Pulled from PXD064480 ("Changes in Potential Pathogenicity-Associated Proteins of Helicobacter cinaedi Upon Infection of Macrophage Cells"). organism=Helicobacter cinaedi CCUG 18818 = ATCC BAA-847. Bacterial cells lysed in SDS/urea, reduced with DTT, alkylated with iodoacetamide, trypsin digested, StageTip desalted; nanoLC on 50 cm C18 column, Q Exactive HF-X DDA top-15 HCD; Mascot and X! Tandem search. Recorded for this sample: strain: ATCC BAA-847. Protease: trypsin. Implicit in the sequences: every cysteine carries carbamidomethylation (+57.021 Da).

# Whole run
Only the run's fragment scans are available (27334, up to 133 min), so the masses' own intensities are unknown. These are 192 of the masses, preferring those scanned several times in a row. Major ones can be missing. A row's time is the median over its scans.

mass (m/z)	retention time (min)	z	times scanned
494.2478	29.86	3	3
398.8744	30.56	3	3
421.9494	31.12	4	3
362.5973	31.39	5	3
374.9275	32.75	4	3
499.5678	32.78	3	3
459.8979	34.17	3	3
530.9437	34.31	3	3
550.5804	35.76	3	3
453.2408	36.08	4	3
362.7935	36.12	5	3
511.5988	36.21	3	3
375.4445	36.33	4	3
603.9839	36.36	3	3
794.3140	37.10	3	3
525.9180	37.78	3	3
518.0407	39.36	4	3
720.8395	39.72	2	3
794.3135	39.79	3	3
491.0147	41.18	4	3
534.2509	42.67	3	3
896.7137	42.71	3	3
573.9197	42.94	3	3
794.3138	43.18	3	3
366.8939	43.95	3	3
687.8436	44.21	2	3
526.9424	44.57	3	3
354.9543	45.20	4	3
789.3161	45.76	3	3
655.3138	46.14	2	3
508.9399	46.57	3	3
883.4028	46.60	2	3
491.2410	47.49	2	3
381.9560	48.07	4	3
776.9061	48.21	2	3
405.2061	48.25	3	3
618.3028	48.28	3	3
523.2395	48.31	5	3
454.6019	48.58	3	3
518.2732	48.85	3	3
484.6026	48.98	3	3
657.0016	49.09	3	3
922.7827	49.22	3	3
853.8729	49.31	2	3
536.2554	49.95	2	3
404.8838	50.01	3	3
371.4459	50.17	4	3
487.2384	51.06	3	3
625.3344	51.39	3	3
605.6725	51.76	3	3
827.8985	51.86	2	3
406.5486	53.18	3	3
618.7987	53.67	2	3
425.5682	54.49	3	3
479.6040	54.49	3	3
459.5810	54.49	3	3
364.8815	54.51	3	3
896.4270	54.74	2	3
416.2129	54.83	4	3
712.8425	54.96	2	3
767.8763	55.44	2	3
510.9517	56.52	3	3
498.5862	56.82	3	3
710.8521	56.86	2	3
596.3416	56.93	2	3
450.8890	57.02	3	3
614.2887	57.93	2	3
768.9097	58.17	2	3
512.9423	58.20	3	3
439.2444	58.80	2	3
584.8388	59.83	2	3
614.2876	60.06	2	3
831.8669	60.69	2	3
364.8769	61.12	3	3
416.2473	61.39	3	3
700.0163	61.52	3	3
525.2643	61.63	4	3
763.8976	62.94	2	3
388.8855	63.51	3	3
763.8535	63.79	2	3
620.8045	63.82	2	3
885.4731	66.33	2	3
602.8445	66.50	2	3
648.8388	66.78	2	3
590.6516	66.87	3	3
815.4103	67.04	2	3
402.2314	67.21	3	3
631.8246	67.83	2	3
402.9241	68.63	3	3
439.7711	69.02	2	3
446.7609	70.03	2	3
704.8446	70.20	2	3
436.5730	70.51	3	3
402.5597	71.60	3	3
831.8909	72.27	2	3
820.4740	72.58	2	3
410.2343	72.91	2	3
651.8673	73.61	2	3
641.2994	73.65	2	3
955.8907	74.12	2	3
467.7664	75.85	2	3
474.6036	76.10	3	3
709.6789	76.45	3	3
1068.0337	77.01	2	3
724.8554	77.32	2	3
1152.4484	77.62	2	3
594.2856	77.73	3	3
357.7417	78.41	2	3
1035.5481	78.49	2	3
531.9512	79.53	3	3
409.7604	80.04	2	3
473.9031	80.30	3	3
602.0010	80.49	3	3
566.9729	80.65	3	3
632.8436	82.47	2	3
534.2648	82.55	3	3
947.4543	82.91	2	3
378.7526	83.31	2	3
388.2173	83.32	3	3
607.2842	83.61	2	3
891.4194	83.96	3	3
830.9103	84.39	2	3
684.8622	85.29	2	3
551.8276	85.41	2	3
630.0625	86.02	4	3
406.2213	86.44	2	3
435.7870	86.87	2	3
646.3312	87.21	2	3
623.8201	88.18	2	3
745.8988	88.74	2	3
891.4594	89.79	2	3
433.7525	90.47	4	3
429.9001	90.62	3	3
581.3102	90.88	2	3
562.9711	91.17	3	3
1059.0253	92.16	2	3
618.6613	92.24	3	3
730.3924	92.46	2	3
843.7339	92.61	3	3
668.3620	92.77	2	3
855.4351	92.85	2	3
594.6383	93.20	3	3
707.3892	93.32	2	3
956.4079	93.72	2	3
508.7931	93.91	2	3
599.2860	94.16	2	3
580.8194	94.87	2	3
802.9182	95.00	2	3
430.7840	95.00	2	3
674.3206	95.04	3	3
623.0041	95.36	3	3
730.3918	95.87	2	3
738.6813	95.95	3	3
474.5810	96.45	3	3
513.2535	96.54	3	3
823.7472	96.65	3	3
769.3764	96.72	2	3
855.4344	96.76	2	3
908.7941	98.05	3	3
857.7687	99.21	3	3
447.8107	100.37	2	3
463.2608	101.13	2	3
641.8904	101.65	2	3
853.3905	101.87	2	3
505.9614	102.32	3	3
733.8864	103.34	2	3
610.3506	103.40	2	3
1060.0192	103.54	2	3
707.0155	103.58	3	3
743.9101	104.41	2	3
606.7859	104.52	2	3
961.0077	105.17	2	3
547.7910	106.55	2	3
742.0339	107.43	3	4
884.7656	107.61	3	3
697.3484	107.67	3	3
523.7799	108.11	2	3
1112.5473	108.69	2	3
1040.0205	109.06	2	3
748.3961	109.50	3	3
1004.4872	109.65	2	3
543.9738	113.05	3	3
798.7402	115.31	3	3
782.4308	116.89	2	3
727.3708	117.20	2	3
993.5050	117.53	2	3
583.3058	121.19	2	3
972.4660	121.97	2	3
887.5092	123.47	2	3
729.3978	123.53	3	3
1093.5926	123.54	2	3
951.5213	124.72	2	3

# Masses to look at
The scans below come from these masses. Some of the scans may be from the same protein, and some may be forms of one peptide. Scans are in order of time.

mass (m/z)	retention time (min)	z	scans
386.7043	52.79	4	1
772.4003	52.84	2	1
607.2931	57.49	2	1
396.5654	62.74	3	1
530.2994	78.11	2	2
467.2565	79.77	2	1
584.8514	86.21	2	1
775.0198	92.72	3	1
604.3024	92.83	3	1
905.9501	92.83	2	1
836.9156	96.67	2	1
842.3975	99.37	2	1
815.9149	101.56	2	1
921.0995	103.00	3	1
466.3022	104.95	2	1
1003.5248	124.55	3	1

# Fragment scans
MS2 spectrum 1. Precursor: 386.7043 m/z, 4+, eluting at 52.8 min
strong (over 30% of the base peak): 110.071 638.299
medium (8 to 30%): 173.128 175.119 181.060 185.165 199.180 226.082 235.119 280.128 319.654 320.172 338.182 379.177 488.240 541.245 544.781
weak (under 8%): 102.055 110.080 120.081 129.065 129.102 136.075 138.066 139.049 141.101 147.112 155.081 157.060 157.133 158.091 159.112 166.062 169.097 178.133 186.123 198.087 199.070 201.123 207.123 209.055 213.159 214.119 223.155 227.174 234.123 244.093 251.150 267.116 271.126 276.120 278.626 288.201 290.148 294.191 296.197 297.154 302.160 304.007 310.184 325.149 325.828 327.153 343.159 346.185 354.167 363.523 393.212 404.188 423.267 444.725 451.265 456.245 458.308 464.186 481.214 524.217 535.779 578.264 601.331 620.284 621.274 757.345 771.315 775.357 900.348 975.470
ID: ENVLISLHPHNDR (very high, 99%)
From: 2-isopropylmalate synthase (leuA, A0AAI8MPV0)
Peak identities: {"102.055": "a1", "110.071": "imm. H", "158.091": "y1-NH3", "173.128": "IS-CO internal", "175.119": "y1", "185.165": "VL-CO internal", "186.123": "NV-CO internal", "199.180": "LI-CO internal", "201.123": "IS internal", "207.123": "HP-CO internal", "213.159": "VL internal", "214.119": "NV internal", "223.155": "LH-CO internal", "226.082": "b2-H2O", "227.174": "LI internal", "235.119": "HP internal", "244.093": "b2", "251.150": "LH internal", "271.126": "y4^2", "290.148": "y2", "319.654": "y5^2", "320.172": "SLH-H2O internal", "325.149": "b3-H2O", "325.828": "y8^3", "338.182": "SLH internal", "343.159": "b3", "363.523": "y9^3", "379.177": "y6-H2O^2", "404.188": "y3", "444.725": "y7^2", "451.265": "ISLH internal", "456.245": "b4", "464.186": "PHND internal", "488.240": "y8^2", "524.217": "y4-NH3", "535.779": "y9-H2O^2", "541.245": "y4", "544.781": "y9^2", "601.331": "y10^2", "620.284": "y5-H2O", "621.274": "y5-NH3", "638.299": "y5", "757.345": "y6-H2O", "775.357": "y6", "975.470": "y8"}

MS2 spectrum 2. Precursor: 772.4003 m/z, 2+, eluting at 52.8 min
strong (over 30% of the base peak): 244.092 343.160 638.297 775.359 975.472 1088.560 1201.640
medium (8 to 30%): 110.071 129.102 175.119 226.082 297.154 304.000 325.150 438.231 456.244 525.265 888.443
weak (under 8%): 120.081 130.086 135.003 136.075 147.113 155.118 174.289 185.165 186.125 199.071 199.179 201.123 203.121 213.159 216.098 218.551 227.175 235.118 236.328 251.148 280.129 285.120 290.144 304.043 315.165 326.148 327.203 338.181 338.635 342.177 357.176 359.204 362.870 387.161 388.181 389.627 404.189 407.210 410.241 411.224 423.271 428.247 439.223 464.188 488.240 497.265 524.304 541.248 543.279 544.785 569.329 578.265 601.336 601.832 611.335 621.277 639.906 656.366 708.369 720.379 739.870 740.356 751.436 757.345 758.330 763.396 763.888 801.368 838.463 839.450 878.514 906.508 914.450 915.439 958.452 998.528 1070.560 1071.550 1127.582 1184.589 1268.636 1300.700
The same neutral mass as scan 1, at another charge and at about the same time. Recurring here: that scan's y2, y3, y4, y5, y6, y8, y8^2 and y9^2.
ID: ENVLISLHPHNDR (very high, 99%)
From: 2-isopropylmalate synthase (leuA, A0AAI8MPV0)
Peak identities: {"110.071": "imm. H", "175.119": "y1", "185.165": "VL-CO internal", "199.179": "LI-CO internal", "201.123": "IS internal", "213.159": "VL internal", "216.098": "a2", "226.082": "b2-H2O", "227.175": "LI internal", "235.118": "HP internal", "244.092": "b2", "251.148": "LH internal", "290.144": "y2", "315.165": "a3", "325.150": "b3-H2O", "327.203": "NVL internal", "338.181": "SLH internal", "343.160": "b3", "387.161": "y3-NH3", "388.181": "y6^2", "404.189": "y3", "428.247": "a4", "438.231": "b4-H2O", "439.223": "b4-NH3", "456.244": "b4", "464.188": "PHND internal", "488.240": "y8^2", "541.248": "y4", "544.785": "y9^2", "569.329": "b5", "621.277": "y5-NH3", "638.297": "y5", "656.366": "b6", "751.436": "b7-H2O", "757.345": "y6-H2O", "758.330": "y6-NH3", "763.396": "p-H2O^2", "763.888": "p-NH3^2", "775.359": "y6", "878.514": "a8", "888.443": "y7", "906.508": "b8", "958.452": "y8-NH3", "975.472": "y8", "1070.560": "y9-H2O", "1088.560": "y9", "1201.640": "y10", "1300.700": "y11"}

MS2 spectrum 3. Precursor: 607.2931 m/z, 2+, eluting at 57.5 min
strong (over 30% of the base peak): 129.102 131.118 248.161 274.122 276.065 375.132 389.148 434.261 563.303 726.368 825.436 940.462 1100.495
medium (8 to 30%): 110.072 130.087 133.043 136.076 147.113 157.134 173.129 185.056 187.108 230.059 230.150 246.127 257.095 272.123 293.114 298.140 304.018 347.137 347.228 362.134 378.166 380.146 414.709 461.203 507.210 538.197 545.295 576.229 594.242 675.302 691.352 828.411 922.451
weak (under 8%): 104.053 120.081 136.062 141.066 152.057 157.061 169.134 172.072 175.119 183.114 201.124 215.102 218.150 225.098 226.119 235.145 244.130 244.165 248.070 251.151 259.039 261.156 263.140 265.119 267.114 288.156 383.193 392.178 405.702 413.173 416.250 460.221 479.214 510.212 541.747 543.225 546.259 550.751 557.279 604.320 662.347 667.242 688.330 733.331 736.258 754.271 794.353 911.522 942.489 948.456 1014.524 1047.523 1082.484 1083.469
ID: ICDVYESVTK (very high, 99%)
From: 2-isopropylmalate synthase (leuA, A0AAI8MPV0)
Peak identities: {"129.102": "y1-H2O", "130.087": "y1-NH3", "133.043": "imm. C(cam)", "136.076": "imm. Y", "147.113": "y1", "173.129": "VT-CO internal", "183.114": "VT-H2O internal", "187.108": "SV internal", "201.124": "VT internal", "215.102": "DV internal", "230.150": "y2-H2O", "235.145": "VY-CO internal", "246.127": "a2", "248.070": "CD-CO internal", "248.161": "y2", "263.140": "VY internal", "265.119": "YE-CO internal", "274.122": "b2", "276.065": "CD internal", "288.156": "SVT internal", "293.114": "YE internal", "347.228": "y3", "362.134": "YES-H2O internal", "375.132": "CDV internal", "378.166": "DVY internal", "380.146": "YES internal", "389.148": "b3", "416.250": "y4-H2O", "434.261": "y4", "479.214": "VYES internal", "507.210": "DVYE internal", "538.197": "CDVY internal", "541.747": "y9-H2O^2", "545.295": "y5-H2O", "550.751": "y9^2", "563.303": "y5", "726.368": "y6", "825.436": "y7", "922.451": "y8-H2O", "940.462": "y8", "1082.484": "y9-H2O", "1083.469": "y9-NH3", "1100.495": "y9"}

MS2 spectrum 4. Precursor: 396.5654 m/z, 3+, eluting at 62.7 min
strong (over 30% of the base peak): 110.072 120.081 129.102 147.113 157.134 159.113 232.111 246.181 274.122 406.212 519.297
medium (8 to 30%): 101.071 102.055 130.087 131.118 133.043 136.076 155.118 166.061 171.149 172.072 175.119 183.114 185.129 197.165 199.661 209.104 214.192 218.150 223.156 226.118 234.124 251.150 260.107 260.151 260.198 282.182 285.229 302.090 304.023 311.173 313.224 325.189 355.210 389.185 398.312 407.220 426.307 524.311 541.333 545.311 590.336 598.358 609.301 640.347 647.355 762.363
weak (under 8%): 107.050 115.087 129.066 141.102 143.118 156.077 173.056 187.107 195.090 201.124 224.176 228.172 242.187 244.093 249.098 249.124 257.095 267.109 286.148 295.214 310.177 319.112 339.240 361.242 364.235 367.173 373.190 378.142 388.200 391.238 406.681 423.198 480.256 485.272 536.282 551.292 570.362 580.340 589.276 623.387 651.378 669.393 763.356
ID: KIAIDGALCVK (very high, 99%)
From: 2-isopropylmalate synthase (leuA, A0AAI8MPV0)
Peak identities: {"129.102": "y1-H2O", "130.087": "y1-NH3", "133.043": "imm. C(cam)", "147.113": "y1", "214.192": "a2", "224.176": "b2-H2O", "228.172": "y2-H2O", "242.187": "b2", "244.093": "DGA internal", "246.181": "y2", "260.151": "y4^2", "285.229": "a3", "295.214": "b3-H2O", "313.224": "b3", "373.190": "LCV internal", "388.200": "y3-H2O", "389.185": "y3-NH3", "398.312": "a4", "406.212": "y3", "426.307": "b4", "519.297": "y4", "524.311": "b5-NH3", "541.333": "b5", "570.362": "a6", "580.340": "b6-H2O", "590.336": "y5", "598.358": "b6", "647.355": "y6", "651.378": "b7-H2O", "669.393": "b7"}

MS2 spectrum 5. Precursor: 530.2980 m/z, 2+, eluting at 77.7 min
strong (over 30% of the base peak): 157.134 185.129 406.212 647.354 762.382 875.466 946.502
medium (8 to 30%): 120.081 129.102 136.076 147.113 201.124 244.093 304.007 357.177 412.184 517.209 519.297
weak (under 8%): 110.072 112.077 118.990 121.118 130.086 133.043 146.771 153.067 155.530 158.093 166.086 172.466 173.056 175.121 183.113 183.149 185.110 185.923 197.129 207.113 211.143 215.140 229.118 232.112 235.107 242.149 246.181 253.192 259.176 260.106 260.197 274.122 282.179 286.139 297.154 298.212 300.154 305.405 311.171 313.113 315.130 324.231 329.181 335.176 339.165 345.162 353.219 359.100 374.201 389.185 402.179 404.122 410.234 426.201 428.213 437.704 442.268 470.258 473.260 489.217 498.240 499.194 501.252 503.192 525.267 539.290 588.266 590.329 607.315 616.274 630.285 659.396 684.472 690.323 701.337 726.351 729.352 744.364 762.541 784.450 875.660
Relative to scan 4, the neutral mass is about 128.09 Da lighter. Recurring here: that scan's y1, y2, y3, y4, y5 and y6. Shifted by that mass: that scan's b3 to 185.129 (b2 here), b4 to 298.212 (b3 here), b6 to 470.258 (b5 here).
ID: IAIDGALCVK (very high, 99%)
From: 2-isopropylmalate synthase (leuA, A0AAI8MPV0)
Peak identities: {"129.102": "y1-H2O", "130.086": "y1-NH3", "133.043": "imm. C(cam)", "147.113": "y1", "157.134": "a2", "173.056": "DG internal", "185.129": "b2", "201.124": "ID-CO internal", "229.118": "ID internal", "232.112": "CV-CO internal", "242.149": "GAL internal", "244.093": "DGA internal", "246.181": "y2", "260.106": "CV internal", "274.122": "LC internal", "286.139": "IDG internal", "298.212": "b3", "300.154": "AID internal", "357.177": "AIDG internal", "389.185": "y3-NH3", "402.179": "GALC internal", "406.212": "y3", "442.268": "a5", "470.258": "b5", "519.297": "y4", "590.329": "y5", "647.354": "y6", "744.364": "y7-H2O", "762.382": "y7", "875.466": "y8", "946.502": "y9"}

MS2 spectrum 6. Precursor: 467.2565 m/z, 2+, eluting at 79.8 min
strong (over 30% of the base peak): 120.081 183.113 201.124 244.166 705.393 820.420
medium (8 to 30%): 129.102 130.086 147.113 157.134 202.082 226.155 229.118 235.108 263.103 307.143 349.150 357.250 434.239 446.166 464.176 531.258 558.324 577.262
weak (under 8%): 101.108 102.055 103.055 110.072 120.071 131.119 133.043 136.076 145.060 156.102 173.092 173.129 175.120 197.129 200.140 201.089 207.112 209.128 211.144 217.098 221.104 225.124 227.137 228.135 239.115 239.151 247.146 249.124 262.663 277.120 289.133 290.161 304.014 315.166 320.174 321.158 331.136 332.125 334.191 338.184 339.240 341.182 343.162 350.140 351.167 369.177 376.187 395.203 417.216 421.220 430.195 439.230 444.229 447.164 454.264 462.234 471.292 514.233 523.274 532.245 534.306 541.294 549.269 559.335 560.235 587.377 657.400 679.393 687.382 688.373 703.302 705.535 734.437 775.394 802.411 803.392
ID: LDFSNLPK (very high, 99%)
From: 2-isopropylmalate synthase (leuA, A0AAI8MPV0)
Peak identities: {"101.108": "imm. K", "120.081": "imm. F", "129.102": "y1-H2O", "130.086": "y1-NH3", "147.113": "y1", "200.140": "NL-CO internal", "201.124": "a2", "202.082": "SN internal", "207.112": "FS-CO internal", "211.144": "LP internal", "217.098": "FS-H2O internal", "226.155": "y2-H2O", "227.137": "y2-NH3", "228.135": "NL internal", "229.118": "b2", "235.108": "FS internal", "244.166": "y2", "263.103": "DF internal", "315.166": "SNL internal", "339.240": "y3-H2O", "349.150": "FSN internal", "357.250": "y3", "376.187": "b3", "454.264": "y4-NH3", "462.234": "FSNL internal", "464.176": "DFSN internal", "471.292": "y4", "541.294": "y5-NH3", "549.269": "a5", "558.324": "y5", "560.235": "b5-NH3", "577.262": "b5", "687.382": "y6-H2O", "688.373": "y6-NH3", "705.393": "y6", "802.411": "y7-H2O", "803.392": "y7-NH3", "820.420": "y7"}

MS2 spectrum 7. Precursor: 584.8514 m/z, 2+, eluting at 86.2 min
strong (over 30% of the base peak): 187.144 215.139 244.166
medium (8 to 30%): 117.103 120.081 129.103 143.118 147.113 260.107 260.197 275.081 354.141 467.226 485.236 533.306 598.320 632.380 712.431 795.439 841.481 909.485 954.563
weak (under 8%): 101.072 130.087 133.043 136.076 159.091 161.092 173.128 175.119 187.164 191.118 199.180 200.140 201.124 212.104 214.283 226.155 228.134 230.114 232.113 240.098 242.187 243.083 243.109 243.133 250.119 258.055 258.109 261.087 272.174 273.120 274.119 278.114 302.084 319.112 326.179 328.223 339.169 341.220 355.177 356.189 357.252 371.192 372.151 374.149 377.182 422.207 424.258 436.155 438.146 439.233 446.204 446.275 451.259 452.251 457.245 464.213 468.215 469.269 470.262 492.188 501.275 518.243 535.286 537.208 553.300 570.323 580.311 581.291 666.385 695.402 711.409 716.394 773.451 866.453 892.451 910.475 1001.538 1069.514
ID: TLIEQNLIPK (very high, 99%)
From: 2-isopropylmalate synthase (leuA, A0AAI8MPV0)
Peak identities: {"101.072": "imm. Q", "129.103": "y1-H2O", "130.087": "y1-NH3", "147.113": "y1", "187.144": "a2", "215.139": "b2", "226.155": "y2-H2O", "244.166": "y2", "328.223": "b3", "341.220": "NLI internal", "354.141": "EQN-H2O internal", "357.252": "y3", "371.192": "IEQ internal", "372.151": "EQN internal", "469.269": "y8-NH3^2", "485.236": "IEQN internal", "695.402": "y6-NH3", "712.431": "y6", "841.481": "y7", "954.563": "y8"}
Apparently also in the isolation window: VCNYVSWIK, charge 2, m/z 584.80; its peaks: b2 260.107, y2 260.197, b3 374.149, y3 446.275, y4 533.306, y5 632.380, y6 795.439, y7 909.485, y8 1069.514

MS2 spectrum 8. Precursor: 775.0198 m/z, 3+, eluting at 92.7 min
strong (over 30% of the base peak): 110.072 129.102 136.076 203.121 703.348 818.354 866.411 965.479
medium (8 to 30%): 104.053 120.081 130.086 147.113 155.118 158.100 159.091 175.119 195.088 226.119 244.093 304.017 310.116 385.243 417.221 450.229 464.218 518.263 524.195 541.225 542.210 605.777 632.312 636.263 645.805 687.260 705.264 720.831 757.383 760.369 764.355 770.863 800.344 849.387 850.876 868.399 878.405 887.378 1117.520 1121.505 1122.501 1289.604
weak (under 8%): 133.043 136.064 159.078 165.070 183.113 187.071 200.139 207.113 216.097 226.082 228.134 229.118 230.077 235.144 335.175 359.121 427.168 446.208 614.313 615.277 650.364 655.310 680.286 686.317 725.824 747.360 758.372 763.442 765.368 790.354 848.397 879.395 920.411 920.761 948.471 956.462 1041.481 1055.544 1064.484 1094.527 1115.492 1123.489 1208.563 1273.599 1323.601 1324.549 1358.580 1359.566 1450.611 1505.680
ID: no reliable match

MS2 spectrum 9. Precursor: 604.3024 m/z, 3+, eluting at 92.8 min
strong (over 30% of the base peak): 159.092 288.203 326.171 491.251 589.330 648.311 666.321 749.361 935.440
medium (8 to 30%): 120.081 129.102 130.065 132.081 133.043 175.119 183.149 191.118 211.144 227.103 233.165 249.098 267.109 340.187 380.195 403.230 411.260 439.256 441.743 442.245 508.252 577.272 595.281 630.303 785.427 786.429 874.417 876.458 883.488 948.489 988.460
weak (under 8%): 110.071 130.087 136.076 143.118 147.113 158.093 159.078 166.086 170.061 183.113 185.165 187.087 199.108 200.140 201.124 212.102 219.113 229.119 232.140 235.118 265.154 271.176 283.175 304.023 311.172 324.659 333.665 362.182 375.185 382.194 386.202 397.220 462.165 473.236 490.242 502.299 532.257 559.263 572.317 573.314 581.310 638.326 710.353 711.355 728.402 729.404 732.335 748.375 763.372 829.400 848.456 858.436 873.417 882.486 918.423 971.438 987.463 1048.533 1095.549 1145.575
ID: EHIQSAPLWCSVDLR (very high, 99%)
From: 2-isopropylmalate synthase (leuA, A0AAI8MPV0)
Peak identities: {"110.071": "imm. H", "133.043": "imm. C(cam)", "158.093": "y1-NH3", "159.078": "SA internal", "159.092": "imm. W", "175.119": "y1", "183.149": "PL-CO internal", "201.124": "DL-CO internal", "211.144": "PL internal", "229.119": "DL internal", "249.098": "b2-H2O", "267.109": "b2", "271.176": "y2-NH3", "288.203": "y2", "324.659": "b6-H2O^2", "333.665": "b6^2", "362.182": "b3-H2O", "375.185": "y6^2", "380.195": "b3", "382.194": "b7^2", "386.202": "y3-NH3", "397.220": "PLW internal", "403.230": "y3", "462.165": "CSVD internal", "490.242": "b4-H2O", "502.299": "y4", "508.252": "b4", "577.272": "b5-H2O", "589.330": "y5", "595.281": "b5", "638.326": "a6", "648.311": "b6-H2O", "666.321": "b6", "732.335": "y6-NH3", "749.361": "y6", "763.372": "b7", "876.458": "b8", "935.440": "y7", "1048.533": "y8", "1145.575": "y9"}

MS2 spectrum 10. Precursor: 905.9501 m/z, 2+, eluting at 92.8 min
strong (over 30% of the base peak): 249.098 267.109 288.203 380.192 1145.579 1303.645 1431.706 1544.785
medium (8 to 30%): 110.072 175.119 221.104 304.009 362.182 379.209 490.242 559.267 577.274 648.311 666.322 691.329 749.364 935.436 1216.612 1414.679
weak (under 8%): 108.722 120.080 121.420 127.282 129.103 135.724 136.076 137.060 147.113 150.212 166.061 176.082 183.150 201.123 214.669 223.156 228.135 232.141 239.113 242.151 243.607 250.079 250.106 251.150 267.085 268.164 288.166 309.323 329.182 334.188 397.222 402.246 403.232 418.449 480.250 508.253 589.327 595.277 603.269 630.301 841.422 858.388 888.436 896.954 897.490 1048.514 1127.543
The same neutral mass as scan 9, at another charge and at about the same time. Shared peaks include scan 9's y1, y2, y3, y5, y6, y7, y8 and y9.
ID: EHIQSAPLWCSVDLR (very high, 99%)
From: 2-isopropylmalate synthase (leuA, A0AAI8MPV0)
Peak identities: {"110.072": "imm. H", "175.119": "y1", "223.156": "HI-CO internal", "239.113": "a2", "242.151": "IQ internal", "249.098": "b2-H2O", "251.150": "HI internal", "267.109": "b2", "288.203": "y2", "329.182": "IQS internal", "362.182": "b3-H2O", "379.209": "HIQ internal", "380.192": "b3", "397.222": "PLW internal", "403.232": "y3", "490.242": "b4-H2O", "508.253": "b4", "577.274": "b5-H2O", "589.327": "y5", "595.277": "b5", "603.269": "b10-NH3^2", "648.311": "b6-H2O", "666.322": "b6", "749.364": "y6", "841.422": "y14^2", "896.954": "p-H2O^2", "935.436": "y7", "1048.514": "y8", "1145.579": "y9", "1216.612": "y10", "1303.645": "y11", "1414.679": "y12-NH3", "1431.706": "y12", "1544.785": "y13"}

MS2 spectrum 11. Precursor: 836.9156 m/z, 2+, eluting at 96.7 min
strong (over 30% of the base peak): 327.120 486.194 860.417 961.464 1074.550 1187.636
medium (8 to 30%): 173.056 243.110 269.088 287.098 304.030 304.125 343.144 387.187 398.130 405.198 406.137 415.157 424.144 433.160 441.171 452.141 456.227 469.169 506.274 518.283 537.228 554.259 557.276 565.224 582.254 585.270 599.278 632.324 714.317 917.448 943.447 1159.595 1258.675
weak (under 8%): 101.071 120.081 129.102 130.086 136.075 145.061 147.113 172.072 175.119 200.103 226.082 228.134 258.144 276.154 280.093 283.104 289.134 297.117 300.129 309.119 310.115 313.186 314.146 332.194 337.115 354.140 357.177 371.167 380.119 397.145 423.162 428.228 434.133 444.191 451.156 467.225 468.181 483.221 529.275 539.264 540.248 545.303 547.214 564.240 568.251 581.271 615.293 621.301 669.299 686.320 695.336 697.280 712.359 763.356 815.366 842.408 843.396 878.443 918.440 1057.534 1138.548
ID: DGNQALITPMNLEEK (very high, 99%)
From: 2-isopropylmalate synthase (leuA, A0AAI8MPV0)
Peak identities: {"101.071": "imm. Q", "129.102": "y1-H2O", "130.086": "y1-NH3", "145.061": "a2", "147.113": "y1", "172.072": "GN internal", "173.056": "b2", "200.103": "QA internal", "228.134": "NL internal", "243.110": "NQ internal", "258.144": "y2-H2O", "269.088": "b3-H2O", "276.154": "y2", "287.098": "b3", "300.129": "GNQ internal", "313.186": "QAL internal", "314.146": "NQA internal", "343.144": "PMN internal", "357.177": "NLE internal", "371.167": "GNQA internal", "387.187": "y3-H2O", "397.145": "b4-H2O", "398.130": "b4-NH3", "405.198": "y3", "415.157": "b4", "444.191": "TPMN internal", "456.227": "PMNL internal", "468.181": "b5-H2O", "469.169": "b5-NH3", "486.194": "b5", "518.283": "y4", "581.271": "b6-H2O", "582.254": "b6-NH3", "585.270": "PMNLE internal", "599.278": "b6", "615.293": "y5-NH3", "632.324": "y5", "695.336": "b7-NH3", "712.359": "b7", "714.317": "PMNLEE internal", "842.408": "y7-H2O", "843.396": "y7-NH3", "860.417": "y7", "943.447": "y8-H2O", "961.464": "y8", "1074.550": "y9", "1187.636": "y10", "1258.675": "y11"}

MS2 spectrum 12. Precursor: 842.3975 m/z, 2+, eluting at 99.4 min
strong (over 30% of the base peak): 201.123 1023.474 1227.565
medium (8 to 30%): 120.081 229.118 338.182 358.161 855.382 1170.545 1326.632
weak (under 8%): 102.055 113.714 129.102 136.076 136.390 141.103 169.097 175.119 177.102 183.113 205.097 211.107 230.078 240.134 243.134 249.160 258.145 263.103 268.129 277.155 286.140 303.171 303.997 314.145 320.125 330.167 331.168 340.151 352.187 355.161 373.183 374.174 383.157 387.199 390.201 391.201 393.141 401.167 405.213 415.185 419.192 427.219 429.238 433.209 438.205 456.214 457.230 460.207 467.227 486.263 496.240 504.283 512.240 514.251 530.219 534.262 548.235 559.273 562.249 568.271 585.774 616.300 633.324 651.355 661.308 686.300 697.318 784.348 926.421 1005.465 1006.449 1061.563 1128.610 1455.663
ID: DIEVGFPAASETEYR (very high, 99%)
From: 2-isopropylmalate synthase (leuA, A0AAI8MPV0)
Peak identities: {"102.055": "imm. E", "120.081": "imm. F", "136.076": "imm. Y", "141.103": "PA-CO internal", "169.097": "PA internal", "175.119": "y1", "177.102": "GF-CO internal", "201.123": "a2", "205.097": "GF internal", "211.107": "b2-H2O", "229.118": "b2", "240.134": "PAA internal", "243.134": "IE internal", "268.129": "EVG-H2O internal", "286.140": "EVG internal", "330.167": "a3", "338.182": "y2", "340.151": "b3-H2O", "358.161": "b3", "419.192": "y7-H2O^2", "433.209": "EVGF internal", "457.230": "b4", "467.227": "y3", "496.240": "b5-H2O", "512.240": "y9^2", "514.251": "b5", "568.271": "y4", "585.774": "y10^2", "697.318": "y5", "784.348": "y6", "855.382": "y7", "926.421": "y8", "1005.465": "y9-H2O", "1006.449": "y9-NH3", "1023.474": "y9", "1170.545": "y10", "1227.565": "y11", "1326.632": "y12", "1455.663": "y13"}

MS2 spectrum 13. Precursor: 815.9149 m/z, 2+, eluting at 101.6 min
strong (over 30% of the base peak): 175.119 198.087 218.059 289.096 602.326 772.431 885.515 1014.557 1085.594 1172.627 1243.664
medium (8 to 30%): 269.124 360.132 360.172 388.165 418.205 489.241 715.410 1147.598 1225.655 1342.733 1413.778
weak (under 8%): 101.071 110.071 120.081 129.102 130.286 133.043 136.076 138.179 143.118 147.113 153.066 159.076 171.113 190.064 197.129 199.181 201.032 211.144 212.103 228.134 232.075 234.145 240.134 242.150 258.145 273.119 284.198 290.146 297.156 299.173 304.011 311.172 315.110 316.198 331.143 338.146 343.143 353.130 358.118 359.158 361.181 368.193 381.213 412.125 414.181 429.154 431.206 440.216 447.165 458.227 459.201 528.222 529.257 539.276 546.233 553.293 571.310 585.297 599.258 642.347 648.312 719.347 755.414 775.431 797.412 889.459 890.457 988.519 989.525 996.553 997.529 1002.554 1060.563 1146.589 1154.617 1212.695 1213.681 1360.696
ID: GCAVASAELGILAGADR (very high, 99%)
From: 2-isopropylmalate synthase (leuA, A0AAI8MPV0)
Peak identities: {"133.043": "imm. C(cam)", "143.118": "AV-CO internal", "159.076": "AS internal", "171.113": "AV internal", "175.119": "y1", "190.064": "a2", "218.059": "b2", "232.075": "CA internal", "240.134": "VAS-H2O internal", "242.150": "AVA internal", "258.145": "VAS internal", "273.119": "y2-NH3", "284.198": "LGI internal", "289.096": "b3", "290.146": "y2", "331.143": "CAV internal", "359.158": "ASAE internal", "360.172": "a4", "361.181": "y3", "388.165": "b4", "418.205": "y4", "431.206": "a5", "459.201": "b5", "489.241": "y5", "528.222": "b6-H2O", "546.233": "b6", "585.297": "y6-NH3", "599.258": "b7-H2O", "602.326": "y6", "715.410": "y7", "772.431": "y8", "885.515": "y9", "996.553": "y10-H2O", "997.529": "y10-NH3", "1014.557": "y10", "1085.594": "y11", "1154.617": "y12-H2O", "1172.627": "y12", "1225.655": "y13-H2O", "1243.664": "y13", "1342.733": "y14", "1413.778": "y15"}

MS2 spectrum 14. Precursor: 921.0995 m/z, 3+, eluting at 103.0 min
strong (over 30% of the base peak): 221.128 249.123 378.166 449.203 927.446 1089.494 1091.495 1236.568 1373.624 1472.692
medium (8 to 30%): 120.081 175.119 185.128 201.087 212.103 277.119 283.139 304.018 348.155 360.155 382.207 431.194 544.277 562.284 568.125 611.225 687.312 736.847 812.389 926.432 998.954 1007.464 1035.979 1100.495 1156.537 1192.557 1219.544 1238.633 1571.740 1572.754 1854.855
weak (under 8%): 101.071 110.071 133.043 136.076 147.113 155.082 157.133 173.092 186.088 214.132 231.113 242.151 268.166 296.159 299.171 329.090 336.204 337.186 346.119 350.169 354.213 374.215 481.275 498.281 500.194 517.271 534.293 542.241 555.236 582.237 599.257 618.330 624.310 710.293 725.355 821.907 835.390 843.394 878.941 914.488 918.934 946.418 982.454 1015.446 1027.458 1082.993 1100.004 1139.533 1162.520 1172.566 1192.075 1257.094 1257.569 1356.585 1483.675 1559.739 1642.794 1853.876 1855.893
ID: TFEALQGCPNAVVHFYNSTSYAQR picked at isotope +1 (very high, 98%)
From: 2-isopropylmalate synthase (leuA, A0AAI8MPV0)
Peak identities: {"101.071": "imm. Q", "110.071": "imm. H", "120.081": "imm. F", "133.043": "imm. C(cam)", "136.076": "imm. Y", "157.133": "AL-CO internal", "173.092": "EA-CO internal", "175.119": "y1", "185.128": "AL internal", "186.088": "QG internal", "201.087": "EA internal", "212.103": "PN internal", "221.128": "a2", "231.113": "b2-H2O", "242.151": "LQ internal", "249.123": "b2", "277.119": "FE internal", "283.139": "PNA internal", "299.171": "LQG internal", "336.204": "VVH internal", "346.119": "QGC internal", "348.155": "FEA internal", "350.169": "a3", "360.155": "b3-H2O", "374.215": "y3", "378.166": "b3", "382.207": "PNAV internal", "431.194": "b4-H2O", "449.203": "b4", "481.275": "PNAVV internal", "534.293": "a5", "544.277": "b5-H2O", "562.284": "b5", "618.330": "PNAVVH internal", "624.310": "y5", "687.312": "y11^2", "725.355": "y6", "736.847": "y12^2", "812.389": "y7", "821.907": "y14^2", "918.934": "y16-NH3^2", "926.432": "y8", "927.446": "y16^2", "998.954": "y17-NH3^2", "1007.464": "y17^2", "1027.458": "y18-NH3^2", "1035.979": "y18^2", "1089.494": "y9", "1091.495": "y19-NH3^2", "1100.004": "y19^2", "1100.495": "b10-H2O", "1156.537": "y20^2", "1192.075": "y21^2", "1219.544": "y10-NH3", "1236.568": "y10", "1356.585": "y11-NH3", "1373.624": "y11", "1472.692": "y12", "1571.740": "y13", "1572.754": "y13 iso1", "1642.794": "y14", "1853.876": "y16"}

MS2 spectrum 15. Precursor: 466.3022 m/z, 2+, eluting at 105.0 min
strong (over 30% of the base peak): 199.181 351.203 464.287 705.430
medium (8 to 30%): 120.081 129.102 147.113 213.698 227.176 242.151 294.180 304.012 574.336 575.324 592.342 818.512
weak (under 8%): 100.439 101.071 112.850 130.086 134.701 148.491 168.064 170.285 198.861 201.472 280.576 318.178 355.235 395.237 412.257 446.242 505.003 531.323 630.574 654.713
ID: LLLQIGFK (very high, 99%)
From: 2-isopropylmalate synthase (leuA, A0AAI8MPV0)
Peak identities: {"101.071": "imm. Q", "120.081": "imm. F", "129.102": "y1-H2O", "130.086": "y1-NH3", "147.113": "y1", "199.181": "a2", "227.176": "b2", "242.151": "LQ internal", "294.180": "y2", "351.203": "y3", "355.235": "LLQ internal", "412.257": "LQIG internal", "446.242": "QIGF internal", "464.287": "y4", "575.324": "y5-NH3", "592.342": "y5", "705.430": "y6", "818.512": "y7"}

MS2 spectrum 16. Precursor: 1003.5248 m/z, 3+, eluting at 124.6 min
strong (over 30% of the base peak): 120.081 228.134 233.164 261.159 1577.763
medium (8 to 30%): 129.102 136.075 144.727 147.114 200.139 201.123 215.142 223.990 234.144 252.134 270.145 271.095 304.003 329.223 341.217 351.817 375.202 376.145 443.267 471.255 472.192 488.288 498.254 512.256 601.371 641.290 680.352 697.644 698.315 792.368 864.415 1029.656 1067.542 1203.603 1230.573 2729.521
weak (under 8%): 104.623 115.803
ID: FILNLPATVEMSLPHIYAQQVEFMSK picked at isotope +2 (high, 90%)
From: 2-isopropylmalate synthase (leuA, A0AAI8MPV0)
Peak identities: {"120.081": "imm. F", "129.102": "y1-H2O", "136.075": "imm. Y", "147.114": "y1", "200.139": "LN-CO internal", "201.123": "TV internal", "228.134": "LN internal", "233.164": "a2", "234.144": "y2", "252.134": "PAT-H2O internal", "261.159": "b2", "270.145": "PAT internal", "341.217": "ILN internal", "471.255": "b4-NH3", "488.288": "b4", "498.254": "PATVE internal", "512.256": "y4", "601.371": "b5", "641.290": "y5", "1203.603": "y21^2", "1230.573": "y10", "1577.763": "y13"}

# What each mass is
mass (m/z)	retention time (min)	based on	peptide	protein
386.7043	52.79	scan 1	ENVLISLHPHNDR	leuA
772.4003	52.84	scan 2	ENVLISLHPHNDR	leuA
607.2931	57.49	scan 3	ICDVYESVTK	leuA
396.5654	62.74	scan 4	KIAIDGALCVK	leuA
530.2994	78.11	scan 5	IAIDGALCVK	leuA
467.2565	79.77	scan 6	LDFSNLPK	leuA
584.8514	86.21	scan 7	TLIEQNLIPK	leuA
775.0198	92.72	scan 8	not assigned	-
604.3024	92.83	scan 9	EHIQSAPLWCSVDLR	leuA
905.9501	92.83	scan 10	EHIQSAPLWCSVDLR	leuA
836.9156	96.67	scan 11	DGNQALITPMNLEEK	leuA
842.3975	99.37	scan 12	DIEVGFPAASETEYR	leuA
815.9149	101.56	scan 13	GCAVASAELGILAGADR	leuA
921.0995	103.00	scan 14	TFEALQGCPNAVVHFYNSTSYAQR picked at isotope +1	leuA
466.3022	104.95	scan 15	LLLQIGFK	leuA
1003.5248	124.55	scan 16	FILNLPATVEMSLPHIYAQQVEFMSK picked at isotope +2	leuA

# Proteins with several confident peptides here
- Scans 1, 2, 3, 4, 5, 6, 7, 9, 10, 11, 12, 13, 14, 15 and 16: 13 peptides of 2-isopropylmalate synthase (leuA, A0AAI8MPV0). These scans cover residues 30-59, 65-87, 91-100, 118-141, 154-164, 210-235, 241-270 and 303-320 of its 560 residues.